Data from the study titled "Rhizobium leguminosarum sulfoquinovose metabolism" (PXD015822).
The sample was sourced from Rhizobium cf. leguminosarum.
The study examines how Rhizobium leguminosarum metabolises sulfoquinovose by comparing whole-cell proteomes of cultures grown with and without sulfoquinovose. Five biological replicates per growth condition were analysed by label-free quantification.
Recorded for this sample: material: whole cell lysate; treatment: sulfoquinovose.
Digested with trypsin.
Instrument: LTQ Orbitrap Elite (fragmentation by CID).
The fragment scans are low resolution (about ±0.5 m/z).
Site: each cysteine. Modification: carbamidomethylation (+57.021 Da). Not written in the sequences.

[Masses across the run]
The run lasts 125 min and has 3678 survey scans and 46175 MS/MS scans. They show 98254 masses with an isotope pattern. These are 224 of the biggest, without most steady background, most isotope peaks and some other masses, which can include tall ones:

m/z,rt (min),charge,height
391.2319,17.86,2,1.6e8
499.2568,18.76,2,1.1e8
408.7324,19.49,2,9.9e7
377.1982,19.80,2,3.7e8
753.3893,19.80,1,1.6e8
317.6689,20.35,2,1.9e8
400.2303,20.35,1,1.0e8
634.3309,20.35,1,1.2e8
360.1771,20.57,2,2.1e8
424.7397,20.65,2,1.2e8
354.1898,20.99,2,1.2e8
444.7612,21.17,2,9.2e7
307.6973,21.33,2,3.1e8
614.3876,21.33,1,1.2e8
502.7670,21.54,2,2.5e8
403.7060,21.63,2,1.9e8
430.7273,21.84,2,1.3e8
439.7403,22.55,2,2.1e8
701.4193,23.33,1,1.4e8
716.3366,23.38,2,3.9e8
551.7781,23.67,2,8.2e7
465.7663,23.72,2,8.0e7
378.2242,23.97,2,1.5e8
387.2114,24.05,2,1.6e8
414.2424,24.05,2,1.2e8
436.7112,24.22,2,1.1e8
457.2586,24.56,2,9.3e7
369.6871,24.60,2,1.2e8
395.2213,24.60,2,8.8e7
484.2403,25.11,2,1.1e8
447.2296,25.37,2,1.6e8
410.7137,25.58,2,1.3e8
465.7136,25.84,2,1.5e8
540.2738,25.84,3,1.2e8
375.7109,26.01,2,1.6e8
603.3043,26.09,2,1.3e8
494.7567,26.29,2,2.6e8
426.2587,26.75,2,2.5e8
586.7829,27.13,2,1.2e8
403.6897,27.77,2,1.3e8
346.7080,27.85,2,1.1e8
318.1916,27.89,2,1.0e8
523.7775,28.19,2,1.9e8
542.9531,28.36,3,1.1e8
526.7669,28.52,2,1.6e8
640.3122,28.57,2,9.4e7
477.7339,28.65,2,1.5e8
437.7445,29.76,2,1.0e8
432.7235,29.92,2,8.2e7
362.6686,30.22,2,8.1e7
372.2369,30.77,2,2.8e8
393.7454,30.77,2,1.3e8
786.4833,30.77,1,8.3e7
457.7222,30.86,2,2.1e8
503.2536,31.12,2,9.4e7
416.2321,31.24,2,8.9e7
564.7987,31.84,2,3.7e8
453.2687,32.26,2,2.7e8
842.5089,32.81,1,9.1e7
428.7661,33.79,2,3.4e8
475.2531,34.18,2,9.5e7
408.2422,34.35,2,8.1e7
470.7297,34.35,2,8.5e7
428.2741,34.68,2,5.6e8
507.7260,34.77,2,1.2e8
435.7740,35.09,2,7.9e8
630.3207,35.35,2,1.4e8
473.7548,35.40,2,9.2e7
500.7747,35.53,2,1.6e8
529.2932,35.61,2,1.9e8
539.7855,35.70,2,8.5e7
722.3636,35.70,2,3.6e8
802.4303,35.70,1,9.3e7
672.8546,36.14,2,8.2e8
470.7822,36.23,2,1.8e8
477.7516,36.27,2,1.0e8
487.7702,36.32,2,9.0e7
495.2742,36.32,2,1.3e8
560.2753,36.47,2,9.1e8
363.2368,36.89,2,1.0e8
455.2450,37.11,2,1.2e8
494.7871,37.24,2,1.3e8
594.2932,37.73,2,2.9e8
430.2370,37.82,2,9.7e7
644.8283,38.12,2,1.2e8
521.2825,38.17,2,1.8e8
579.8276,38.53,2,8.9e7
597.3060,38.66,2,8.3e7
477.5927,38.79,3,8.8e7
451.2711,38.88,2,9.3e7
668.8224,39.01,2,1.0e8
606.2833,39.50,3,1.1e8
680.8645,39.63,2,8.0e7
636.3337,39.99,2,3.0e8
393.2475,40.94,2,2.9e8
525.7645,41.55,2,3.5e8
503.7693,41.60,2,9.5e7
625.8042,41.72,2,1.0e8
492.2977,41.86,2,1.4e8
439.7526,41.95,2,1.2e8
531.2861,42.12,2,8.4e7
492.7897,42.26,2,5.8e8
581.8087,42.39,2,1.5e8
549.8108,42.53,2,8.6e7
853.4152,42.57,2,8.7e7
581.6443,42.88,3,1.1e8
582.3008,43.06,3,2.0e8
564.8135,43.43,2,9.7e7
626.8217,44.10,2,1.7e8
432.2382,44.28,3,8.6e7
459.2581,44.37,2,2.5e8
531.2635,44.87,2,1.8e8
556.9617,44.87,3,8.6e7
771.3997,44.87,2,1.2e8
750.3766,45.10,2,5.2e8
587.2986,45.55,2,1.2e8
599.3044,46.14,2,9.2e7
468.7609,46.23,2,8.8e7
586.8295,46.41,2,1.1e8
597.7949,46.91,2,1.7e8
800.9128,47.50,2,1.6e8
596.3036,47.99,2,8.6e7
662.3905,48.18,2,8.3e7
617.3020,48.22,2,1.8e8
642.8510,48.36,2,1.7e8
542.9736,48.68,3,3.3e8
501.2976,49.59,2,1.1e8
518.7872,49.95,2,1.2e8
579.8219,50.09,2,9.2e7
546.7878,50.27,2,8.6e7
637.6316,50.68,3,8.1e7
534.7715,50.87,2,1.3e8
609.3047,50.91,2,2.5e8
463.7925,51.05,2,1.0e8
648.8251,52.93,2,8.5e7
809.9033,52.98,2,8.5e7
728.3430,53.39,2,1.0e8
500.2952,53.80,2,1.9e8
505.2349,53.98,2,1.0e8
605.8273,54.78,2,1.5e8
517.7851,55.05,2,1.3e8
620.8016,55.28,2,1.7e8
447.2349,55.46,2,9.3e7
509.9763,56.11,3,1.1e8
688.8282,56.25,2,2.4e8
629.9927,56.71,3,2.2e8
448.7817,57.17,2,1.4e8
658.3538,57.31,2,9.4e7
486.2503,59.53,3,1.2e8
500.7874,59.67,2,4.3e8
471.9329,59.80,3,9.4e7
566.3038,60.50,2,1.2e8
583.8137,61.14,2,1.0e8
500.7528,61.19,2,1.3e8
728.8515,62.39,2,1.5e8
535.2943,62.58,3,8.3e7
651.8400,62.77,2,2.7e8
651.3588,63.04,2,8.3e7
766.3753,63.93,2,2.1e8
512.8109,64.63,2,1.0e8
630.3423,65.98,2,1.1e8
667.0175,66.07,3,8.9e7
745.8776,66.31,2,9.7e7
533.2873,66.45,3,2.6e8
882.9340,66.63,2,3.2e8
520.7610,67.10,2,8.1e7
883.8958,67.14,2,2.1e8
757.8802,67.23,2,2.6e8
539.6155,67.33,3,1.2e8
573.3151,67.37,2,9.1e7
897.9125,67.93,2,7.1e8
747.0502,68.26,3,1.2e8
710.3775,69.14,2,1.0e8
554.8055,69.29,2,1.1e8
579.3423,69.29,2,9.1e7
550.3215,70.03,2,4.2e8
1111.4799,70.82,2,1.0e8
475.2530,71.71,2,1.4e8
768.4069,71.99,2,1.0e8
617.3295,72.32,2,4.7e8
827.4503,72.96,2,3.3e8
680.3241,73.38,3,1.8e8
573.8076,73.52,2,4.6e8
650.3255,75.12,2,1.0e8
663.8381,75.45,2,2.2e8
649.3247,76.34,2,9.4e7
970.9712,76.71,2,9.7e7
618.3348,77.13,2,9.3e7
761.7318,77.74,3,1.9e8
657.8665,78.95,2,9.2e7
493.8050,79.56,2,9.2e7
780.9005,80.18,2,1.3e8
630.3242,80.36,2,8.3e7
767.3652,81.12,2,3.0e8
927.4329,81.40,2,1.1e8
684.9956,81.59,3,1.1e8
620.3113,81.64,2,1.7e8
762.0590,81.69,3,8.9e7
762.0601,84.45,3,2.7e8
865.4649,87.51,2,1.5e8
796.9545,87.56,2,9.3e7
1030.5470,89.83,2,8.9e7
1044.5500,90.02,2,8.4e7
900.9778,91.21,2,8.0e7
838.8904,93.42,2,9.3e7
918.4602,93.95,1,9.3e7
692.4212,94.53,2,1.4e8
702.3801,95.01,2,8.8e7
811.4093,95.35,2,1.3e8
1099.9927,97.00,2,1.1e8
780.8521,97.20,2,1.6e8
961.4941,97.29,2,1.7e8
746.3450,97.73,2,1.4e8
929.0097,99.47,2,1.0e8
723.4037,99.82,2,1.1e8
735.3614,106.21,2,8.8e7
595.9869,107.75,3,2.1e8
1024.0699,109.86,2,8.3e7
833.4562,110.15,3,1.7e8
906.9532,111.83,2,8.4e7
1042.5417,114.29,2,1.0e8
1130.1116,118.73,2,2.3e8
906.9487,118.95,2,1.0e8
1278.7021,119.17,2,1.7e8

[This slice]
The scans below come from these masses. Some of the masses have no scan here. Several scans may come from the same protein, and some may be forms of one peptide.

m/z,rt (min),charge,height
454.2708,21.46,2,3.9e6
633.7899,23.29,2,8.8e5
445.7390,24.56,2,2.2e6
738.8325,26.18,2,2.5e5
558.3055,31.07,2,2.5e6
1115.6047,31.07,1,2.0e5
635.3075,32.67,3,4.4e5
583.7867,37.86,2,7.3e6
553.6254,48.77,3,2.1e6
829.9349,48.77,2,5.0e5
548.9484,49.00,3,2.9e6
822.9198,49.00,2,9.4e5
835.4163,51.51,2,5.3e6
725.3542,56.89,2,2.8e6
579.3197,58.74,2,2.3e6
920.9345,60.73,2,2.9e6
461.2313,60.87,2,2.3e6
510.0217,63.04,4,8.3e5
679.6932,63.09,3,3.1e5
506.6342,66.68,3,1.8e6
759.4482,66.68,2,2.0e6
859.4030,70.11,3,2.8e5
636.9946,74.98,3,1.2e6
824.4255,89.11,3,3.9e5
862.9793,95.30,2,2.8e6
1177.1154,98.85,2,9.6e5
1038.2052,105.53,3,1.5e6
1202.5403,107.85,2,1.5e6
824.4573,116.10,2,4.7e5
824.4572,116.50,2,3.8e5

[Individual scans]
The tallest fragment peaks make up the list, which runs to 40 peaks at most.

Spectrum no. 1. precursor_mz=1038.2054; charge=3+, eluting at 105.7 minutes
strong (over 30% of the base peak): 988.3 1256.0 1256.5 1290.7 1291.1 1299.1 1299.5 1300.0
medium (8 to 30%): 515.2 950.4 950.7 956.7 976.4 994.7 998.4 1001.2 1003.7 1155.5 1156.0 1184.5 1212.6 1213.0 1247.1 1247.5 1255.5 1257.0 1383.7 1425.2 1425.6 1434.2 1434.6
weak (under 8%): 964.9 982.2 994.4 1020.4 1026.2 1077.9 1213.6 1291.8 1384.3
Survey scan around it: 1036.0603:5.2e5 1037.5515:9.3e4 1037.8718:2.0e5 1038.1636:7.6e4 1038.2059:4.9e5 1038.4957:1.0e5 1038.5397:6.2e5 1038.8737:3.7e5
Candidates: not identified

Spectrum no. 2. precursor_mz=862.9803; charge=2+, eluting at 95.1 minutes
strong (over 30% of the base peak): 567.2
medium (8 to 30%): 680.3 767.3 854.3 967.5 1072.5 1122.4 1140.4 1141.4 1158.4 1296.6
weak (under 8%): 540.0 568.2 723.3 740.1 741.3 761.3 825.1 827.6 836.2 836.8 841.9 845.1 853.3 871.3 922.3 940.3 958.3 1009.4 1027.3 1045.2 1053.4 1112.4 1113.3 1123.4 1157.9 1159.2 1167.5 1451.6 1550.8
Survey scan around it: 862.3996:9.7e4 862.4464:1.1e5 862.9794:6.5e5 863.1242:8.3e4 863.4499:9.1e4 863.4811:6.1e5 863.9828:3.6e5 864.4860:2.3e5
Candidates:
* TGGNVESILSSLPPVVR [confident]
Peaks accounted for:
540.0: b_6-H2O
567.2: y_5
568.2: y_5 iso1
680.3: y_6
740.1: b_8-H2O
767.3: y_7
853.3: b_9-H2O
854.3: y_8
871.3: b_9
940.3: b_10-H2O
958.3: b_10
967.5: y_9
1027.3: b_11-H2O
1045.2: b_11
1140.4: b_12-H2O
1158.4: b_12
1159.2: b_12 iso1
1167.5: y_11
1296.6: y_12
1451.6: b_15
1550.8: b_16

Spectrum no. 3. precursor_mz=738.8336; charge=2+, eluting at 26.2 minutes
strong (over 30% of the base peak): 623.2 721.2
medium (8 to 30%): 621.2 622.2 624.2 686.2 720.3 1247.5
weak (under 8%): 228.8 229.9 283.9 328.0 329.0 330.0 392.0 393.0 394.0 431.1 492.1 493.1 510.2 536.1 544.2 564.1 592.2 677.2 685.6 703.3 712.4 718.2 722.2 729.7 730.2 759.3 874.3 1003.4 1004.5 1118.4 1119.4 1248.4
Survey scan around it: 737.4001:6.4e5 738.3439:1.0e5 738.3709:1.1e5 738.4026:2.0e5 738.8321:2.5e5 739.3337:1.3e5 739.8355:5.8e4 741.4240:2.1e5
Candidates:
* TQEDEDSQLFHK [confident]
Peaks accounted for:
229.9: b_2
283.9: y_2
431.1: y_3
544.2: y_4
718.2: b_6
729.7: prec-H2O 2+
759.3: y_6
874.3: y_7
1003.4: y_8
1004.5: y_8 iso1
1118.4: y_9
1119.4: y_9 iso1
1247.5: y_10
1248.4: y_10 iso1

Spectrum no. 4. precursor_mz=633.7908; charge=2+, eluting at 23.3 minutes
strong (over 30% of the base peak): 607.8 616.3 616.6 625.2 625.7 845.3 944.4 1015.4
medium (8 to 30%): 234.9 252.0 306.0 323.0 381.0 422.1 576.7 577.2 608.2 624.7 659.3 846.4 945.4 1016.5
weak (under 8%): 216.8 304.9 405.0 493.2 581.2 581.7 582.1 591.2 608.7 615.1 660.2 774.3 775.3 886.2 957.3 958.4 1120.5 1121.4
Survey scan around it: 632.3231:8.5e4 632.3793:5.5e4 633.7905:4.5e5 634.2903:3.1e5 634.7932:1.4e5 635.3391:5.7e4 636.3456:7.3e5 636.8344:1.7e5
Candidates:
* NHAVADYDAYK [confident]
Peaks accounted for:
234.9: b_2-NH3
252.0: b_2
306.0: b_3-NH3
323.0: b_3
381.0: y_3
405.0: b_4-NH3
422.1: b_4
493.2: b_5
576.7: y_10 2+
591.2: b_6-NH3
608.2: b_6
625.2: prec-H2O 2+
625.7: prec-NH3 2+
659.3: y_5
660.2: y_5 iso1
774.3: y_6
775.3: y_6 iso1
845.3: y_7
846.4: y_7 iso1
886.2: b_8
944.4: y_8
945.4: y_8 iso1
957.3: b_9
958.4: b_9 iso1
1015.4: y_9
1016.5: y_9 iso1
1120.5: b_10
1121.4: b_10 iso1

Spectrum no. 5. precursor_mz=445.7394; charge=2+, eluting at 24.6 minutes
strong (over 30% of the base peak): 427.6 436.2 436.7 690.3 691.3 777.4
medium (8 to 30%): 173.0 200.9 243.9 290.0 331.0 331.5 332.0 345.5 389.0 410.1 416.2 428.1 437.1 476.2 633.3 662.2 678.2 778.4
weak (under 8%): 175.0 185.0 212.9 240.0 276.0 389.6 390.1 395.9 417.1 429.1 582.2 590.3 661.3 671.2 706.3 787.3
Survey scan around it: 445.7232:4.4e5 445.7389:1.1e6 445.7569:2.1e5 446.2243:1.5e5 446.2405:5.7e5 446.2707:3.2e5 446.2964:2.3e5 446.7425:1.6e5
Candidates: unknown

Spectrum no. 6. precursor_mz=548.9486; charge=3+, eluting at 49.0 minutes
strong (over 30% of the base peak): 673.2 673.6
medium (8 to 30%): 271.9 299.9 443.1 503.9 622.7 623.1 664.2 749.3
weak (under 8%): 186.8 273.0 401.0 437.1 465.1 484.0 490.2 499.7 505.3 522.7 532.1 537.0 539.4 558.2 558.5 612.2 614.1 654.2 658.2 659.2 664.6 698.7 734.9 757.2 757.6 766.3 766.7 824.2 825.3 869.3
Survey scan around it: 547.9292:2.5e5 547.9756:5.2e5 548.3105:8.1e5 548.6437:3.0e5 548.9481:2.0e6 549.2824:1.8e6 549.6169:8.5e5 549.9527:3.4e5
Candidates:
* LWTEADRDEQLIR [confident]
Peaks accounted for:
299.9: b_2
522.7: y_8 2+
622.7: y_10 2+ or b_10 2+
673.2: y_11 2+
766.3: y_12 2+

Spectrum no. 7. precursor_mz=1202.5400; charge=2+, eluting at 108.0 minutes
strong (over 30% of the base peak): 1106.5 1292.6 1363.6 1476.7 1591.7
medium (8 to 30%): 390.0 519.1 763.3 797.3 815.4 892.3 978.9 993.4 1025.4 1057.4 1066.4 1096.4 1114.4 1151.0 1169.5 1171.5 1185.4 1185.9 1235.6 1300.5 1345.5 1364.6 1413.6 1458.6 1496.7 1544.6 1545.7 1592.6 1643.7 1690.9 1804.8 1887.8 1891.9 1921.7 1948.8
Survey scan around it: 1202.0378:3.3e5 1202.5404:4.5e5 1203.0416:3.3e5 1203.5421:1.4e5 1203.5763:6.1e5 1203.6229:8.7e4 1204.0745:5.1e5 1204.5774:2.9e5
Candidates: unidentified

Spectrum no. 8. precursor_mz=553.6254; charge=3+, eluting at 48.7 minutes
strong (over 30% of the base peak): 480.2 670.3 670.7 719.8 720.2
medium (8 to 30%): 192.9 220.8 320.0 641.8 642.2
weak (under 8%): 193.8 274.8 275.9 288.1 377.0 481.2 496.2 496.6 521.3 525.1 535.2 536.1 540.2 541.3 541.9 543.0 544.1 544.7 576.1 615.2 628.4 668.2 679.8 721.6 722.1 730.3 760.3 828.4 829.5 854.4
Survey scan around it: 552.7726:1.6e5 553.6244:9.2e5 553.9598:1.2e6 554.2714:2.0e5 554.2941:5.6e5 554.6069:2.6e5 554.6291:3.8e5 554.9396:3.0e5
Candidates:
* GYVGYQHPLQVEIR [confident]
Peaks accounted for:
192.9: a_2
220.8: b_2
288.1: y_2
320.0: b_3
377.0: b_4
480.2: y_12 3+
496.2: y_8 2+
540.2: b_5
641.8: y_10 2+
668.2: b_6
670.3: y_11 2+
719.8: y_12 2+
854.4: y_7

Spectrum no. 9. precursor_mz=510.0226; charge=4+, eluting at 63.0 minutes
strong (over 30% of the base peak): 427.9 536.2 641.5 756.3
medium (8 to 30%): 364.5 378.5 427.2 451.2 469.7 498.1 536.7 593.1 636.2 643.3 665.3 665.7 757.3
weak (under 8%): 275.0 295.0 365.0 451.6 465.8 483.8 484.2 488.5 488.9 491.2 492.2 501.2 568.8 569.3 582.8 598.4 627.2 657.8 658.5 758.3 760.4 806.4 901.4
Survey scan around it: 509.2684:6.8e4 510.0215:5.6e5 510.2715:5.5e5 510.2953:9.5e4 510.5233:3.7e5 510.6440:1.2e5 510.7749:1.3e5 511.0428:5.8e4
Candidates:
* MERPELPIGLPGDIEDKK [probable]
Peaks accounted for:
378.5: b_6 2+
427.2: b_7 2+
451.2: y_8 2+
483.8: b_8 2+
536.2: y_10 2+
568.8: b_10 2+
593.1: y_11 2+
636.2: y_17 3+
641.5: y_12 2+
643.3: b_5
756.3: b_6
757.3: b_6 iso1
901.4: y_8

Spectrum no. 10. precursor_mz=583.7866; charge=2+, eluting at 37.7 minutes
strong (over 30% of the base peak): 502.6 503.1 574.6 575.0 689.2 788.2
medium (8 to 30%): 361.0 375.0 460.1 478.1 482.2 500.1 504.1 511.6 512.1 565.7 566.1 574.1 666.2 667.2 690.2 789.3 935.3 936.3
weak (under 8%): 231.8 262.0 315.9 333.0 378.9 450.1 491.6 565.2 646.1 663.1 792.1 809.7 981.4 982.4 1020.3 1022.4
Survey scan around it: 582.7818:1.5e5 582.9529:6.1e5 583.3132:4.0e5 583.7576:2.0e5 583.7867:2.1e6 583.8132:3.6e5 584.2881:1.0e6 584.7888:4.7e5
Candidates:
* SGSFVNAELDK [confident]
Peaks accounted for:
231.8: b_3
262.0: y_2
361.0: b_4-H2O
375.0: y_3
378.9: b_4
450.1: a_5
460.1: b_5-H2O
478.1: b_5
502.6: y_9-H2O 2+
504.1: y_4
511.6: y_9 2+
574.1: b_6-H2O
574.6: prec-H2O 2+
646.1: b_7-NH3
663.1: b_7
689.2: y_6
690.2: y_6 iso1
788.2: y_7
789.3: y_7 iso1
792.1: b_8
935.3: y_8
936.3: y_8 iso1
1020.3: b_10
1022.4: y_9

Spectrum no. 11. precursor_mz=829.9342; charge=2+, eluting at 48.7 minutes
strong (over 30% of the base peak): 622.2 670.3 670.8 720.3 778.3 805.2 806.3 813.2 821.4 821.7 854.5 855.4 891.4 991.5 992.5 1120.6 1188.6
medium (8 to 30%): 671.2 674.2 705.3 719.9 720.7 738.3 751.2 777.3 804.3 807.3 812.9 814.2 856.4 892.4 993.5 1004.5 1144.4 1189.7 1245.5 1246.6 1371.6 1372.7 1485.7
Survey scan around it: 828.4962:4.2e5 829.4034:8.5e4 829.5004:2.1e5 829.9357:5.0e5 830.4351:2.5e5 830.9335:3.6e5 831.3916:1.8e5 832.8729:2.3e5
Candidates:
* GYVGYQHPLQVEIR [probable]
Peaks accounted for:
670.3: y_11 2+
720.3: y_12 2+
805.2: b_7
821.7: prec-NH3 2+
854.5: y_7
991.5: y_8
1371.6: b_12
1372.7: b_12 iso1

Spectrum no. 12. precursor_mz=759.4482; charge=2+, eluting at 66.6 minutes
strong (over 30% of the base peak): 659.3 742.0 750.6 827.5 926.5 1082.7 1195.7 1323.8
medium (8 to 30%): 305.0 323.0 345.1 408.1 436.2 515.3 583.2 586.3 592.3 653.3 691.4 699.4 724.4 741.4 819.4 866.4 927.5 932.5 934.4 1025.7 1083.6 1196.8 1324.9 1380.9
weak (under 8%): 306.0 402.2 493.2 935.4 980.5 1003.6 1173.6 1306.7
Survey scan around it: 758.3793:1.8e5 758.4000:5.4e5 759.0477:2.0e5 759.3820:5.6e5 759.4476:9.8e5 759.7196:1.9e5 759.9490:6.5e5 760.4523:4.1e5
Candidates:
* HGQIGVVQIAGLVAR [confident]
Peaks accounted for:
305.0: b_3-H2O
323.0: b_3
345.1: y_3
408.1: a_4
436.2: b_4
493.2: b_5
515.3: y_5
586.3: y_6
592.3: b_6
691.4: b_7
699.4: y_7
750.6: prec-H2O 2+
819.4: b_8
827.5: y_8
926.5: y_9
927.5: y_9 iso1
932.5: b_9
1003.6: b_10
1025.7: y_10
1082.7: y_11
1083.6: y_11 iso1
1173.6: b_12
1195.7: y_12
1196.8: y_12 iso1
1306.7: y_13-NH3
1323.8: y_13
1324.9: y_13 iso1
1380.9: y_14

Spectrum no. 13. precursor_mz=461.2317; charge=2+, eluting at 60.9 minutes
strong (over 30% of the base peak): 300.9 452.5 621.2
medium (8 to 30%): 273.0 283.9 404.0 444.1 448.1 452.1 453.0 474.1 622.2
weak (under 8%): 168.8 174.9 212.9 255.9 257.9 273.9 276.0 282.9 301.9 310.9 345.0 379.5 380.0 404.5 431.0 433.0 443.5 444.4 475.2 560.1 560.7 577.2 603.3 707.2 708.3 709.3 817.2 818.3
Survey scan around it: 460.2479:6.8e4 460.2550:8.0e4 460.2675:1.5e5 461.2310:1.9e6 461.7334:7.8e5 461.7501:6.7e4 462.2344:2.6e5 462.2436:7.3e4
Candidates:
* NWFEGLR [confident]
Peaks accounted for:
174.9: y_1
273.0: a_2
282.9: b_2-H2O
283.9: b_2-NH3
300.9: b_2
345.0: y_3
404.0: y_6 2+
431.0: b_3-NH3
448.1: b_3
452.5: prec-H2O 2+
453.0: prec-NH3 2+
474.1: y_4
475.2: y_4 iso1
560.1: b_4-NH3
577.2: b_4
603.3: y_5-H2O
621.2: y_5
622.2: y_5 iso1

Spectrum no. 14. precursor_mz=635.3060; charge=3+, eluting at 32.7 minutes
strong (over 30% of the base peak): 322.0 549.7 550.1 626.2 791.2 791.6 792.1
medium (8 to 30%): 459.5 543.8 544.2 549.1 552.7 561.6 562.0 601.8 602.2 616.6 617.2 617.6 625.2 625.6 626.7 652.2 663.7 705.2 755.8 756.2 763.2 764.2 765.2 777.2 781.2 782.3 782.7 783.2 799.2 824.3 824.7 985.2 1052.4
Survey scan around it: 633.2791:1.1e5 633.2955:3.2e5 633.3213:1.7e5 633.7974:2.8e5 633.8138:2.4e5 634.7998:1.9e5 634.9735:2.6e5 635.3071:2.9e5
Candidates:
* VGVHTSTVHGEFSQDFR picked at isotope +1 [confident]
Peaks accounted for:
322.0: y_2
543.8: b_11-H2O 2+
550.1: y_14 3+
552.7: b_11 2+ or y_9-H2O 2+
562.0: y_9 2+
602.2: y_16 3+ or y_10-H2O 2+
617.6: b_12-H2O 2+
626.2: b_12 2+
652.2: y_5
705.2: y_12 2+
755.8: y_13 2+
782.3: y_6-NH3 or b_15-H2O 2+
791.2: b_15 2+
799.2: y_6
824.3: y_14 2+
985.2: y_8

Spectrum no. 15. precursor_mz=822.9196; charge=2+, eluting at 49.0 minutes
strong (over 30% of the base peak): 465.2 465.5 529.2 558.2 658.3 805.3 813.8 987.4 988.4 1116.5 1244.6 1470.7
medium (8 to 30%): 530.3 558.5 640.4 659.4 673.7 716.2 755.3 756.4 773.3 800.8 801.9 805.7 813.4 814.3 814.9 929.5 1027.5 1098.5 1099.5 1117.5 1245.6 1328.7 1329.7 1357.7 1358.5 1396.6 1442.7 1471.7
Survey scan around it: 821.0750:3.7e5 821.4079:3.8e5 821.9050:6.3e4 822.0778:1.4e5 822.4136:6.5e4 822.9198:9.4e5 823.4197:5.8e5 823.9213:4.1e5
Candidates:
* LWTEADRDEQLIR [confident]
Peaks accounted for:
465.2: y_7 2+
529.2: y_4
530.3: b_4
558.2: y_9 2+
640.4: y_5-H2O
658.3: y_5
659.4: y_5 iso1
716.2: b_6
756.4: y_6-NH3
773.3: y_6
813.8: prec-H2O 2+
929.5: y_7
987.4: b_8
988.4: b_8 iso1
1027.5: y_8-NH3
1098.5: b_9-H2O or y_9-NH3
1099.5: b_9-NH3
1116.5: b_9
1117.5: b_9 iso1
1244.6: y_10
1245.6: y_10 iso1
1357.7: b_11
1358.5: b_11 iso1
1442.7: a_12
1470.7: b_12
1471.7: b_12 iso1

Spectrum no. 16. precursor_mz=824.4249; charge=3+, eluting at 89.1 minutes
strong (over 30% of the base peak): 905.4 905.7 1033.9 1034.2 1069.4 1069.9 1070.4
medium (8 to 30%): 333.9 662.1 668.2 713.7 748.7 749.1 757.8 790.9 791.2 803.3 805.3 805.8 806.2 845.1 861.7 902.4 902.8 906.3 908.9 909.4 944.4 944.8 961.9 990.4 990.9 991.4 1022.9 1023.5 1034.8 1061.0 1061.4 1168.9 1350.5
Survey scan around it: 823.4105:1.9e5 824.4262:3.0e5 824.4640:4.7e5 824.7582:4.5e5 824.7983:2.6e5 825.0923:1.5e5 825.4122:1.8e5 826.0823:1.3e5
Candidates:
* FWASGISLIAHPVNPNVPAVHMN [probable]
Peaks accounted for:
668.2: y_6
713.7: y_13 2+ or y_21 3+
749.1: y_14 2+
805.8: y_15 2+
902.8: b_17 2+
905.7: y_17 2+
961.9: y_18 2+
990.4: y_19 2+
1034.2: y_20 2+
1069.9: y_21 2+

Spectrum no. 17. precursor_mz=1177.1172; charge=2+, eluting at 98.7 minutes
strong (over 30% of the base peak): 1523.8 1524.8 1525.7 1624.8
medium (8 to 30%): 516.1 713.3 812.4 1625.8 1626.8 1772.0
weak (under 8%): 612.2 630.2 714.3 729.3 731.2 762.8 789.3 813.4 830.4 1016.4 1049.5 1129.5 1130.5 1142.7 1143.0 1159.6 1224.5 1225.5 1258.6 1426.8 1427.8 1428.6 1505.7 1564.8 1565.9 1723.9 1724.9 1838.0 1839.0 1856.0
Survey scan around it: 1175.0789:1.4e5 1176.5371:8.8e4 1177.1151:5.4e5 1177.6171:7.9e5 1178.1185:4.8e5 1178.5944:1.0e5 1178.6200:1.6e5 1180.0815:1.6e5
Candidates:
* VSAIQMVTPPAELNLGSEPMLR [probable]
Peaks accounted for:
516.1: y_4
612.2: b_6-H2O
729.3: b_7
789.3: y_7
812.4: b_8-H2O
830.4: b_8
1016.4: y_9
1129.5: y_10
1224.5: b_12
1225.5: b_12 iso1
1258.6: y_11
1426.8: y_13
1427.8: y_13 iso1
1505.7: y_14-H2O
1523.8: y_14
1524.8: y_14 iso1
1564.8: b_15
1565.9: b_15 iso1
1624.8: y_15
1625.8: y_15 iso1
1723.9: y_16
1724.9: y_16 iso1

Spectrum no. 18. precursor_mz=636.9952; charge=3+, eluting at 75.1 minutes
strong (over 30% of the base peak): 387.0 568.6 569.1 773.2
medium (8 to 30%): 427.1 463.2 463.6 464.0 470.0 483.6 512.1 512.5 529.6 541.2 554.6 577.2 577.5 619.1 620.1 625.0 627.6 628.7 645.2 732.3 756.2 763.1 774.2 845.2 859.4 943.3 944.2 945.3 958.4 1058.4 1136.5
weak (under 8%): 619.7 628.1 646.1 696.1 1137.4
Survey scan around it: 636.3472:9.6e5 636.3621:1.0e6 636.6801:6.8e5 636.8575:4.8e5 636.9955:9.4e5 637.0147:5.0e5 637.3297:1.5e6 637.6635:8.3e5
Against scan 9, the neutral mass is about 128.10 Da lighter. Shared peaks include scan 9's b_7 2+, b_8 2+ and b_10 2+. Shifted by that mass, divided by the ion's charge: scan 9's y_8 to 773.2 (y_7 here), y_8 2+ to 387.0 (y_7 2+ here), y_12 2+ to 577.2 (y_11 2+ here).
Candidates:
* MERPELPIGLPGDIEDK [probable]
Peaks accounted for:
387.0: y_7 2+
427.1: b_7 2+
463.2: y_9-H2O 2+
483.6: b_8 2+
512.1: b_9 2+
568.6: b_10 2+
577.2: y_11 2+
619.1: y_5
756.2: b_6 or y_7-NH3
773.2: y_7
774.2: y_7 iso1
943.3: y_9
1136.5: b_10
1137.4: b_10 iso1

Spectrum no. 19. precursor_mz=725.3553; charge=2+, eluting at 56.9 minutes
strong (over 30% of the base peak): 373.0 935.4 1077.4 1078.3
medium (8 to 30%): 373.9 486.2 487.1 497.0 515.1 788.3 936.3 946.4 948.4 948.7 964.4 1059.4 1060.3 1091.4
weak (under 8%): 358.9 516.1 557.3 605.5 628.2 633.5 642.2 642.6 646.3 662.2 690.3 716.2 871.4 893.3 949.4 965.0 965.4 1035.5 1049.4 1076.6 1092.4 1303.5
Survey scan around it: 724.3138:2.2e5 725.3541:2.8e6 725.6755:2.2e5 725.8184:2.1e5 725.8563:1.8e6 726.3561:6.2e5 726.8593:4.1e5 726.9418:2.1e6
Candidates:
* TGAEGVFCAAIPEK [confident]
Peaks accounted for:
358.9: b_4
373.0: y_3
373.9: y_3 iso1
486.2: y_4
497.0: b_6-H2O
515.1: b_6
516.1: b_6 iso1
557.3: y_5
628.2: y_6
646.3: y_12 2+
662.2: b_7
716.2: prec-H2O 2+
788.3: y_7
893.3: b_9
935.4: y_8
936.3: y_8 iso1
946.4: b_10-H2O
964.4: b_10
1049.4: a_11
1059.4: b_11-H2O
1060.3: b_11-NH3
1077.4: b_11
1078.3: b_11 iso1
1091.4: y_10
1092.4: y_10 iso1
1303.5: b_13

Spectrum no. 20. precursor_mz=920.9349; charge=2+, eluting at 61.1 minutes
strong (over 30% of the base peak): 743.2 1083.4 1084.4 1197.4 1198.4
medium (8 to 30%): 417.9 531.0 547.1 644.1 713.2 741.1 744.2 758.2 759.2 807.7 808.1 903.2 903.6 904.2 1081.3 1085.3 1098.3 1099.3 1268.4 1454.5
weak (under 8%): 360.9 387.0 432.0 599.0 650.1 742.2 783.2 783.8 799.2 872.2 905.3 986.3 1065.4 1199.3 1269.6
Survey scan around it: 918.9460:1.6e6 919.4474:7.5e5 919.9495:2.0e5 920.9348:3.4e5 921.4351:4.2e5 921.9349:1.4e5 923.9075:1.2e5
Candidates:
* ILCWANPNEPVDAGER [confident]
Peaks accounted for:
360.9: y_3
387.0: b_3
432.0: y_4
547.1: y_5
599.0: y_11 2+
644.1: b_5
741.1: b_6-NH3
742.2: b_6-NH3 iso1
743.2: y_7
744.2: y_7 iso1
758.2: b_6
759.2: b_6 iso1
807.7: y_14 2+
872.2: y_8
986.3: y_9
1065.4: y_10-H2O
1081.3: b_9-NH3
1083.4: y_10
1084.4: y_10 iso1
1098.3: b_9
1099.3: b_9 iso1
1197.4: y_11
1198.4: y_11 iso1
1268.4: y_12
1269.6: y_12 iso1
1454.5: y_13

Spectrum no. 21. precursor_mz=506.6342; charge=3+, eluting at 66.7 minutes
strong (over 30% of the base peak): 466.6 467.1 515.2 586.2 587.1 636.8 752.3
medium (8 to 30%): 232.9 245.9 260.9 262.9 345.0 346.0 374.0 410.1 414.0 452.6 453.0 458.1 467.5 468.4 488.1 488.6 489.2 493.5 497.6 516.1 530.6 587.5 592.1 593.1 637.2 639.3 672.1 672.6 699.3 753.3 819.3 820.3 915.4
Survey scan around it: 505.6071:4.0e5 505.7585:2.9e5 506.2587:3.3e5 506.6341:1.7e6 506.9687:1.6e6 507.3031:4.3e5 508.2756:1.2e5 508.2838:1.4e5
Same neutral mass as scan 12, at another charge and at about the same time. Recurring here: scan 12's b_6, b_8, y_3, y_5, y_6 and y_7.
Candidates:
* HGQIGVVQIAGLVAR [confident]
Peaks accounted for:
245.9: y_2
345.0: y_3
410.1: b_8 2+
458.1: y_4
466.6: b_9 2+
515.2: y_5
516.1: y_5 iso1
530.6: b_11 2+
586.2: y_6
587.1: b_12 2+
592.1: b_6
636.8: b_13 2+
672.6: b_14 2+
699.3: y_7
819.3: b_8

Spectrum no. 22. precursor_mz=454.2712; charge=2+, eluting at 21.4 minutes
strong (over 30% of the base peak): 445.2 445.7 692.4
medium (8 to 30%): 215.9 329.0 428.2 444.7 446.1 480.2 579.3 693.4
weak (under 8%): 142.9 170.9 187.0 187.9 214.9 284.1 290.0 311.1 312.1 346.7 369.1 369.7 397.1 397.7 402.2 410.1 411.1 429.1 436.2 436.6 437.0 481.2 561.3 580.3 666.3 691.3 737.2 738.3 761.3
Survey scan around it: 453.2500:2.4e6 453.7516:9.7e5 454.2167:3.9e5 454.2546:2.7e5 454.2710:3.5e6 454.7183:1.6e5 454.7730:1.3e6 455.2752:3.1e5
Candidates:
* NTIVPVHK [confident]
Peaks accounted for:
187.9: a_2
215.9: b_2
284.1: y_2
311.1: b_3-H2O
329.0: b_3
397.1: y_7 2+
410.1: b_4-H2O
428.2: b_4
429.1: b_4 iso1
445.2: prec-H2O 2+
480.2: y_4
481.2: y_4 iso1
579.3: y_5
580.3: y_5 iso1
692.4: y_6
693.4: y_6 iso1
761.3: b_7

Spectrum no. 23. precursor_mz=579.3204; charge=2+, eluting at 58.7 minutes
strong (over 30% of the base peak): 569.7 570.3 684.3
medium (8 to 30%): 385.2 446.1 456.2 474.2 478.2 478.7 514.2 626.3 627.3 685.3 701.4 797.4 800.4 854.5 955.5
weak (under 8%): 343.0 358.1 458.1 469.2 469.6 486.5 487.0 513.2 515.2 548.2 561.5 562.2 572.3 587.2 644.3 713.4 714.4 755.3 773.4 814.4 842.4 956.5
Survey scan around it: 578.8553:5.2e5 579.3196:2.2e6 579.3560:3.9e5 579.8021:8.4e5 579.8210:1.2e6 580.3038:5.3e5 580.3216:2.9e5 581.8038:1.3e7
Candidates:
* MATGIGLEPLR [confident]
Peaks accounted for:
343.0: b_4-H2O
385.2: y_3
456.2: b_5-H2O
474.2: b_5
478.2: y_9 2+
513.2: b_6-H2O
514.2: y_4
515.2: y_4 iso1
570.3: prec-H2O 2+
626.3: b_7-H2O
627.3: y_5
644.3: b_7
684.3: y_6
685.3: y_6 iso1
755.3: b_8-H2O
773.4: b_8
797.4: y_7
842.4: a_9
854.5: y_8
955.5: y_9
956.5: y_9 iso1

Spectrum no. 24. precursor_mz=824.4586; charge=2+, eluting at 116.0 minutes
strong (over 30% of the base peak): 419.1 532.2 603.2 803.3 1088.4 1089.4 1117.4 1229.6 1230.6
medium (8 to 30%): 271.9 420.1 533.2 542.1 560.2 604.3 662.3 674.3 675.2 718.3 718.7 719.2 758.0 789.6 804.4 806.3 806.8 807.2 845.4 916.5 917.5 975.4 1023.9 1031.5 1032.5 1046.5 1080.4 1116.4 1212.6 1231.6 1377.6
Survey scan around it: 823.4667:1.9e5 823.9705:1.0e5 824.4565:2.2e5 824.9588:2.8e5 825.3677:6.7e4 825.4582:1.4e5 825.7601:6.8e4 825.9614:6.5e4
Candidates:
* LVFSLGDIEAAIFPR [confident]
Peaks accounted for:
271.9: y_2
419.1: y_3
420.1: y_3 iso1
532.2: y_4
533.2: y_4 iso1
542.1: b_5-H2O
560.2: b_5
603.2: y_5
604.3: y_5 iso1
674.3: y_6
675.2: y_6 iso1
718.7: y_13 2+
803.3: y_7
804.4: y_7 iso1
845.4: b_8
916.5: y_8
1031.5: y_9
1088.4: y_10
1116.4: b_11
1229.6: b_12
1230.6: b_12 iso1

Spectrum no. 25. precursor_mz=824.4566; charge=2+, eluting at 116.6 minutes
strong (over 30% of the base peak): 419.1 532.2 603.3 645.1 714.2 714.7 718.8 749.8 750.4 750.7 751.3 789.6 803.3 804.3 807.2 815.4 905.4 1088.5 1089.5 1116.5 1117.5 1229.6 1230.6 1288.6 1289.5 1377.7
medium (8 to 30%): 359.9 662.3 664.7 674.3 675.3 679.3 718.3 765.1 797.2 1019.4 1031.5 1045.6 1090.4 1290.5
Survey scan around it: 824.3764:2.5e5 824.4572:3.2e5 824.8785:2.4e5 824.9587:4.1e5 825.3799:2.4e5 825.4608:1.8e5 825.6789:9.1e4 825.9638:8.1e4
The same precursor as scan 24. The peaks in common include scan 24's y_3, y_4, y_5, y_6, y_7, y_9, y_10 and y_13 2+.
Candidates:
* LVFSLGDIEAAIFPR [confident]
Peaks accounted for:
359.9: b_3
419.1: y_3
532.2: y_4
603.3: y_5
674.3: y_6
718.8: y_13 2+
803.3: y_7
815.4: prec-H2O 2+
1031.5: y_9
1045.6: b_10
1088.5: y_10
1116.5: b_11
1117.5: b_11 iso1
1229.6: b_12
1288.6: y_12

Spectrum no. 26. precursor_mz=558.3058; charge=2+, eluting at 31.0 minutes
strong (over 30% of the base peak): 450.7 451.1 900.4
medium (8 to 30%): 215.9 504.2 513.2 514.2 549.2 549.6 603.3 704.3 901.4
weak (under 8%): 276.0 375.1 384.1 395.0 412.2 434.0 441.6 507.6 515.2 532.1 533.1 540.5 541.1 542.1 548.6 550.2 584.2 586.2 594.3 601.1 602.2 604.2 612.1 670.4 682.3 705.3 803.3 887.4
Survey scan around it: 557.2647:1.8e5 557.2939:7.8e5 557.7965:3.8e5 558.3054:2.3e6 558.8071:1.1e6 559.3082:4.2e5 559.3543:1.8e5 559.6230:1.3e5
Candidates:
* TNPVTVEVTR [confident]
Peaks accounted for:
215.9: b_2
276.0: y_2
375.1: y_3
384.1: a_4
395.0: b_4-NH3
412.2: b_4
450.7: y_8 2+
504.2: y_4
513.2: b_5
549.2: prec-H2O 2+
586.2: y_5-NH3
594.3: b_6-H2O
603.3: y_5
604.2: y_5 iso1
612.1: b_6
704.3: y_6
705.3: y_6 iso1
803.3: y_7
900.4: y_8
901.4: y_8 iso1

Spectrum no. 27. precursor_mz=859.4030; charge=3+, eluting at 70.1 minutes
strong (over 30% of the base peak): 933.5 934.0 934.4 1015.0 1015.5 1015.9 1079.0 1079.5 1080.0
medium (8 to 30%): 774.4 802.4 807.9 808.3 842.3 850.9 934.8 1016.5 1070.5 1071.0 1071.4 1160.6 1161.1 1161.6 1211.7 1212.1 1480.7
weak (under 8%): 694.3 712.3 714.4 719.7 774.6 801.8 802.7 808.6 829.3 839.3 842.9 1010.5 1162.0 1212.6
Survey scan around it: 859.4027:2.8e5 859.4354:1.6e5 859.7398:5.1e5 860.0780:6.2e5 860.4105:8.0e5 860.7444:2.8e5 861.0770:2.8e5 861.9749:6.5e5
Candidates: none found

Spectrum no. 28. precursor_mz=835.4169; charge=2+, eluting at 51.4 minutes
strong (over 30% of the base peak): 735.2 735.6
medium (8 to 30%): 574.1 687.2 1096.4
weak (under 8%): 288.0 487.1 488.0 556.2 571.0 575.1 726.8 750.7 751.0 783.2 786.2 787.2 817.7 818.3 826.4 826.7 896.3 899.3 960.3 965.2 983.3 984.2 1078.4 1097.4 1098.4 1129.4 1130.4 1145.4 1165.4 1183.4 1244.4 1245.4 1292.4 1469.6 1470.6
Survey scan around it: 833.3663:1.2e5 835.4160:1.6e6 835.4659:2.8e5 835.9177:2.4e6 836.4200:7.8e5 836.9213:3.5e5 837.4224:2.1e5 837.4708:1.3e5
Candidates:
* VTPQDDDLVISPADGK [confident]
Peaks accounted for:
487.1: y_5
488.0: y_5 iso1
574.1: y_6
575.1: y_6 iso1
687.2: y_7
735.2: y_14 2+
826.4: prec-H2O 2+
899.3: y_9
965.2: b_9-H2O
983.3: b_9
984.2: b_9 iso1
1078.4: b_10-H2O
1096.4: b_10
1097.4: b_10 iso1
1129.4: y_11
1130.4: y_11 iso1
1165.4: b_11-H2O
1183.4: b_11
1244.4: y_12
1245.4: y_12 iso1
1469.6: y_14
1470.6: y_14 iso1

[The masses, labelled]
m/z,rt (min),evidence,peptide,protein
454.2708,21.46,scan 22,NTIVPVHK,psd
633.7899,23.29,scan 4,NHAVADYDAYK,hemF
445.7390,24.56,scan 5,not assigned,-
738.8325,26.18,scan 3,TQEDEDSQLFHK,hemF
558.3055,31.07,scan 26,TNPVTVEVTR,Asparaginase (A0A444HKC1)
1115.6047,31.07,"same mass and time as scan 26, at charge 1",TNPVTVEVTR,Asparaginase (A0A444HKC1)
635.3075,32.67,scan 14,VGVHTSTVHGEFSQDFR picked at isotope +1,hemF
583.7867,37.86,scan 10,SGSFVNAELDK,psd
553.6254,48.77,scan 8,GYVGYQHPLQVEIR,Asparaginase (A0A444HKC1)
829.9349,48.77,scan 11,GYVGYQHPLQVEIR,Asparaginase (A0A444HKC1)
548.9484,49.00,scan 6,LWTEADRDEQLIR,hemF
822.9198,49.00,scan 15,LWTEADRDEQLIR,hemF
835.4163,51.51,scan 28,VTPQDDDLVISPADGK,psd
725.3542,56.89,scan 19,TGAEGVFCAAIPEK,Asparaginase (A0A444HKC1)
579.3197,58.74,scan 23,MATGIGLEPLR,a variant or close relative of Asparaginase (A0A444HKC1)
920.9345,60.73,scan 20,ILCWANPNEPVDAGER,psd
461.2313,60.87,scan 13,NWFEGLR,hemF
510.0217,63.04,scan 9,MERPELPIGLPGDIEDKK,hemF
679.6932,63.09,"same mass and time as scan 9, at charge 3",MERPELPIGLPGDIEDKK,hemF
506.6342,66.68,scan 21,HGQIGVVQIAGLVAR,psd
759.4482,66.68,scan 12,HGQIGVVQIAGLVAR,psd
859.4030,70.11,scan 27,not assigned,-
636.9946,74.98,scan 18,MERPELPIGLPGDIEDK,hemF
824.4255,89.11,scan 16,FWASGISLIAHPVNPNVPAVHMN,hemF
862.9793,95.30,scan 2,TGGNVESILSSLPPVVR,hemF
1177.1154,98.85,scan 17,VSAIQMVTPPAELNLGSEPMLR,psd
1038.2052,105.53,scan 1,not assigned,-
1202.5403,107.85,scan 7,not assigned,-
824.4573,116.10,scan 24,LVFSLGDIEAAIFPR,Asparaginase (A0A444HKC1)
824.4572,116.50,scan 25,LVFSLGDIEAAIFPR,Asparaginase (A0A444HKC1)

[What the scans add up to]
- Scans 2, 3, 4, 6, 9, 13, 14, 15, 16 and 18: 9 peptides of Oxygen-dependent coproporphyrinogen-III oxidase (hemF, A0A7Y2R6L7, Rhizobium laguerreae). These scans cover residues 1-18, 23-29, 83-99, 111-133, 159-170, 178-188, 252-264 and 285-301 of its 303 residues.
- Scans 8, 11, 19, 23, 24, 25 and 26: 5 peptides of Asparaginase (GUK36_16690, A0A444HKC1, Rhizobium leguminosarum) or of its close relatives.
- Scans 10, 12, 17, 20, 21, 22 and 28: 6 peptides of Phosphatidylserine decarboxylase proenzyme (psd, A0A154IIW5, Rhizobium leguminosarum). These scans cover residues 9-16, 60-97, 125-135, 151-165 and 167-182 of its 232 residues.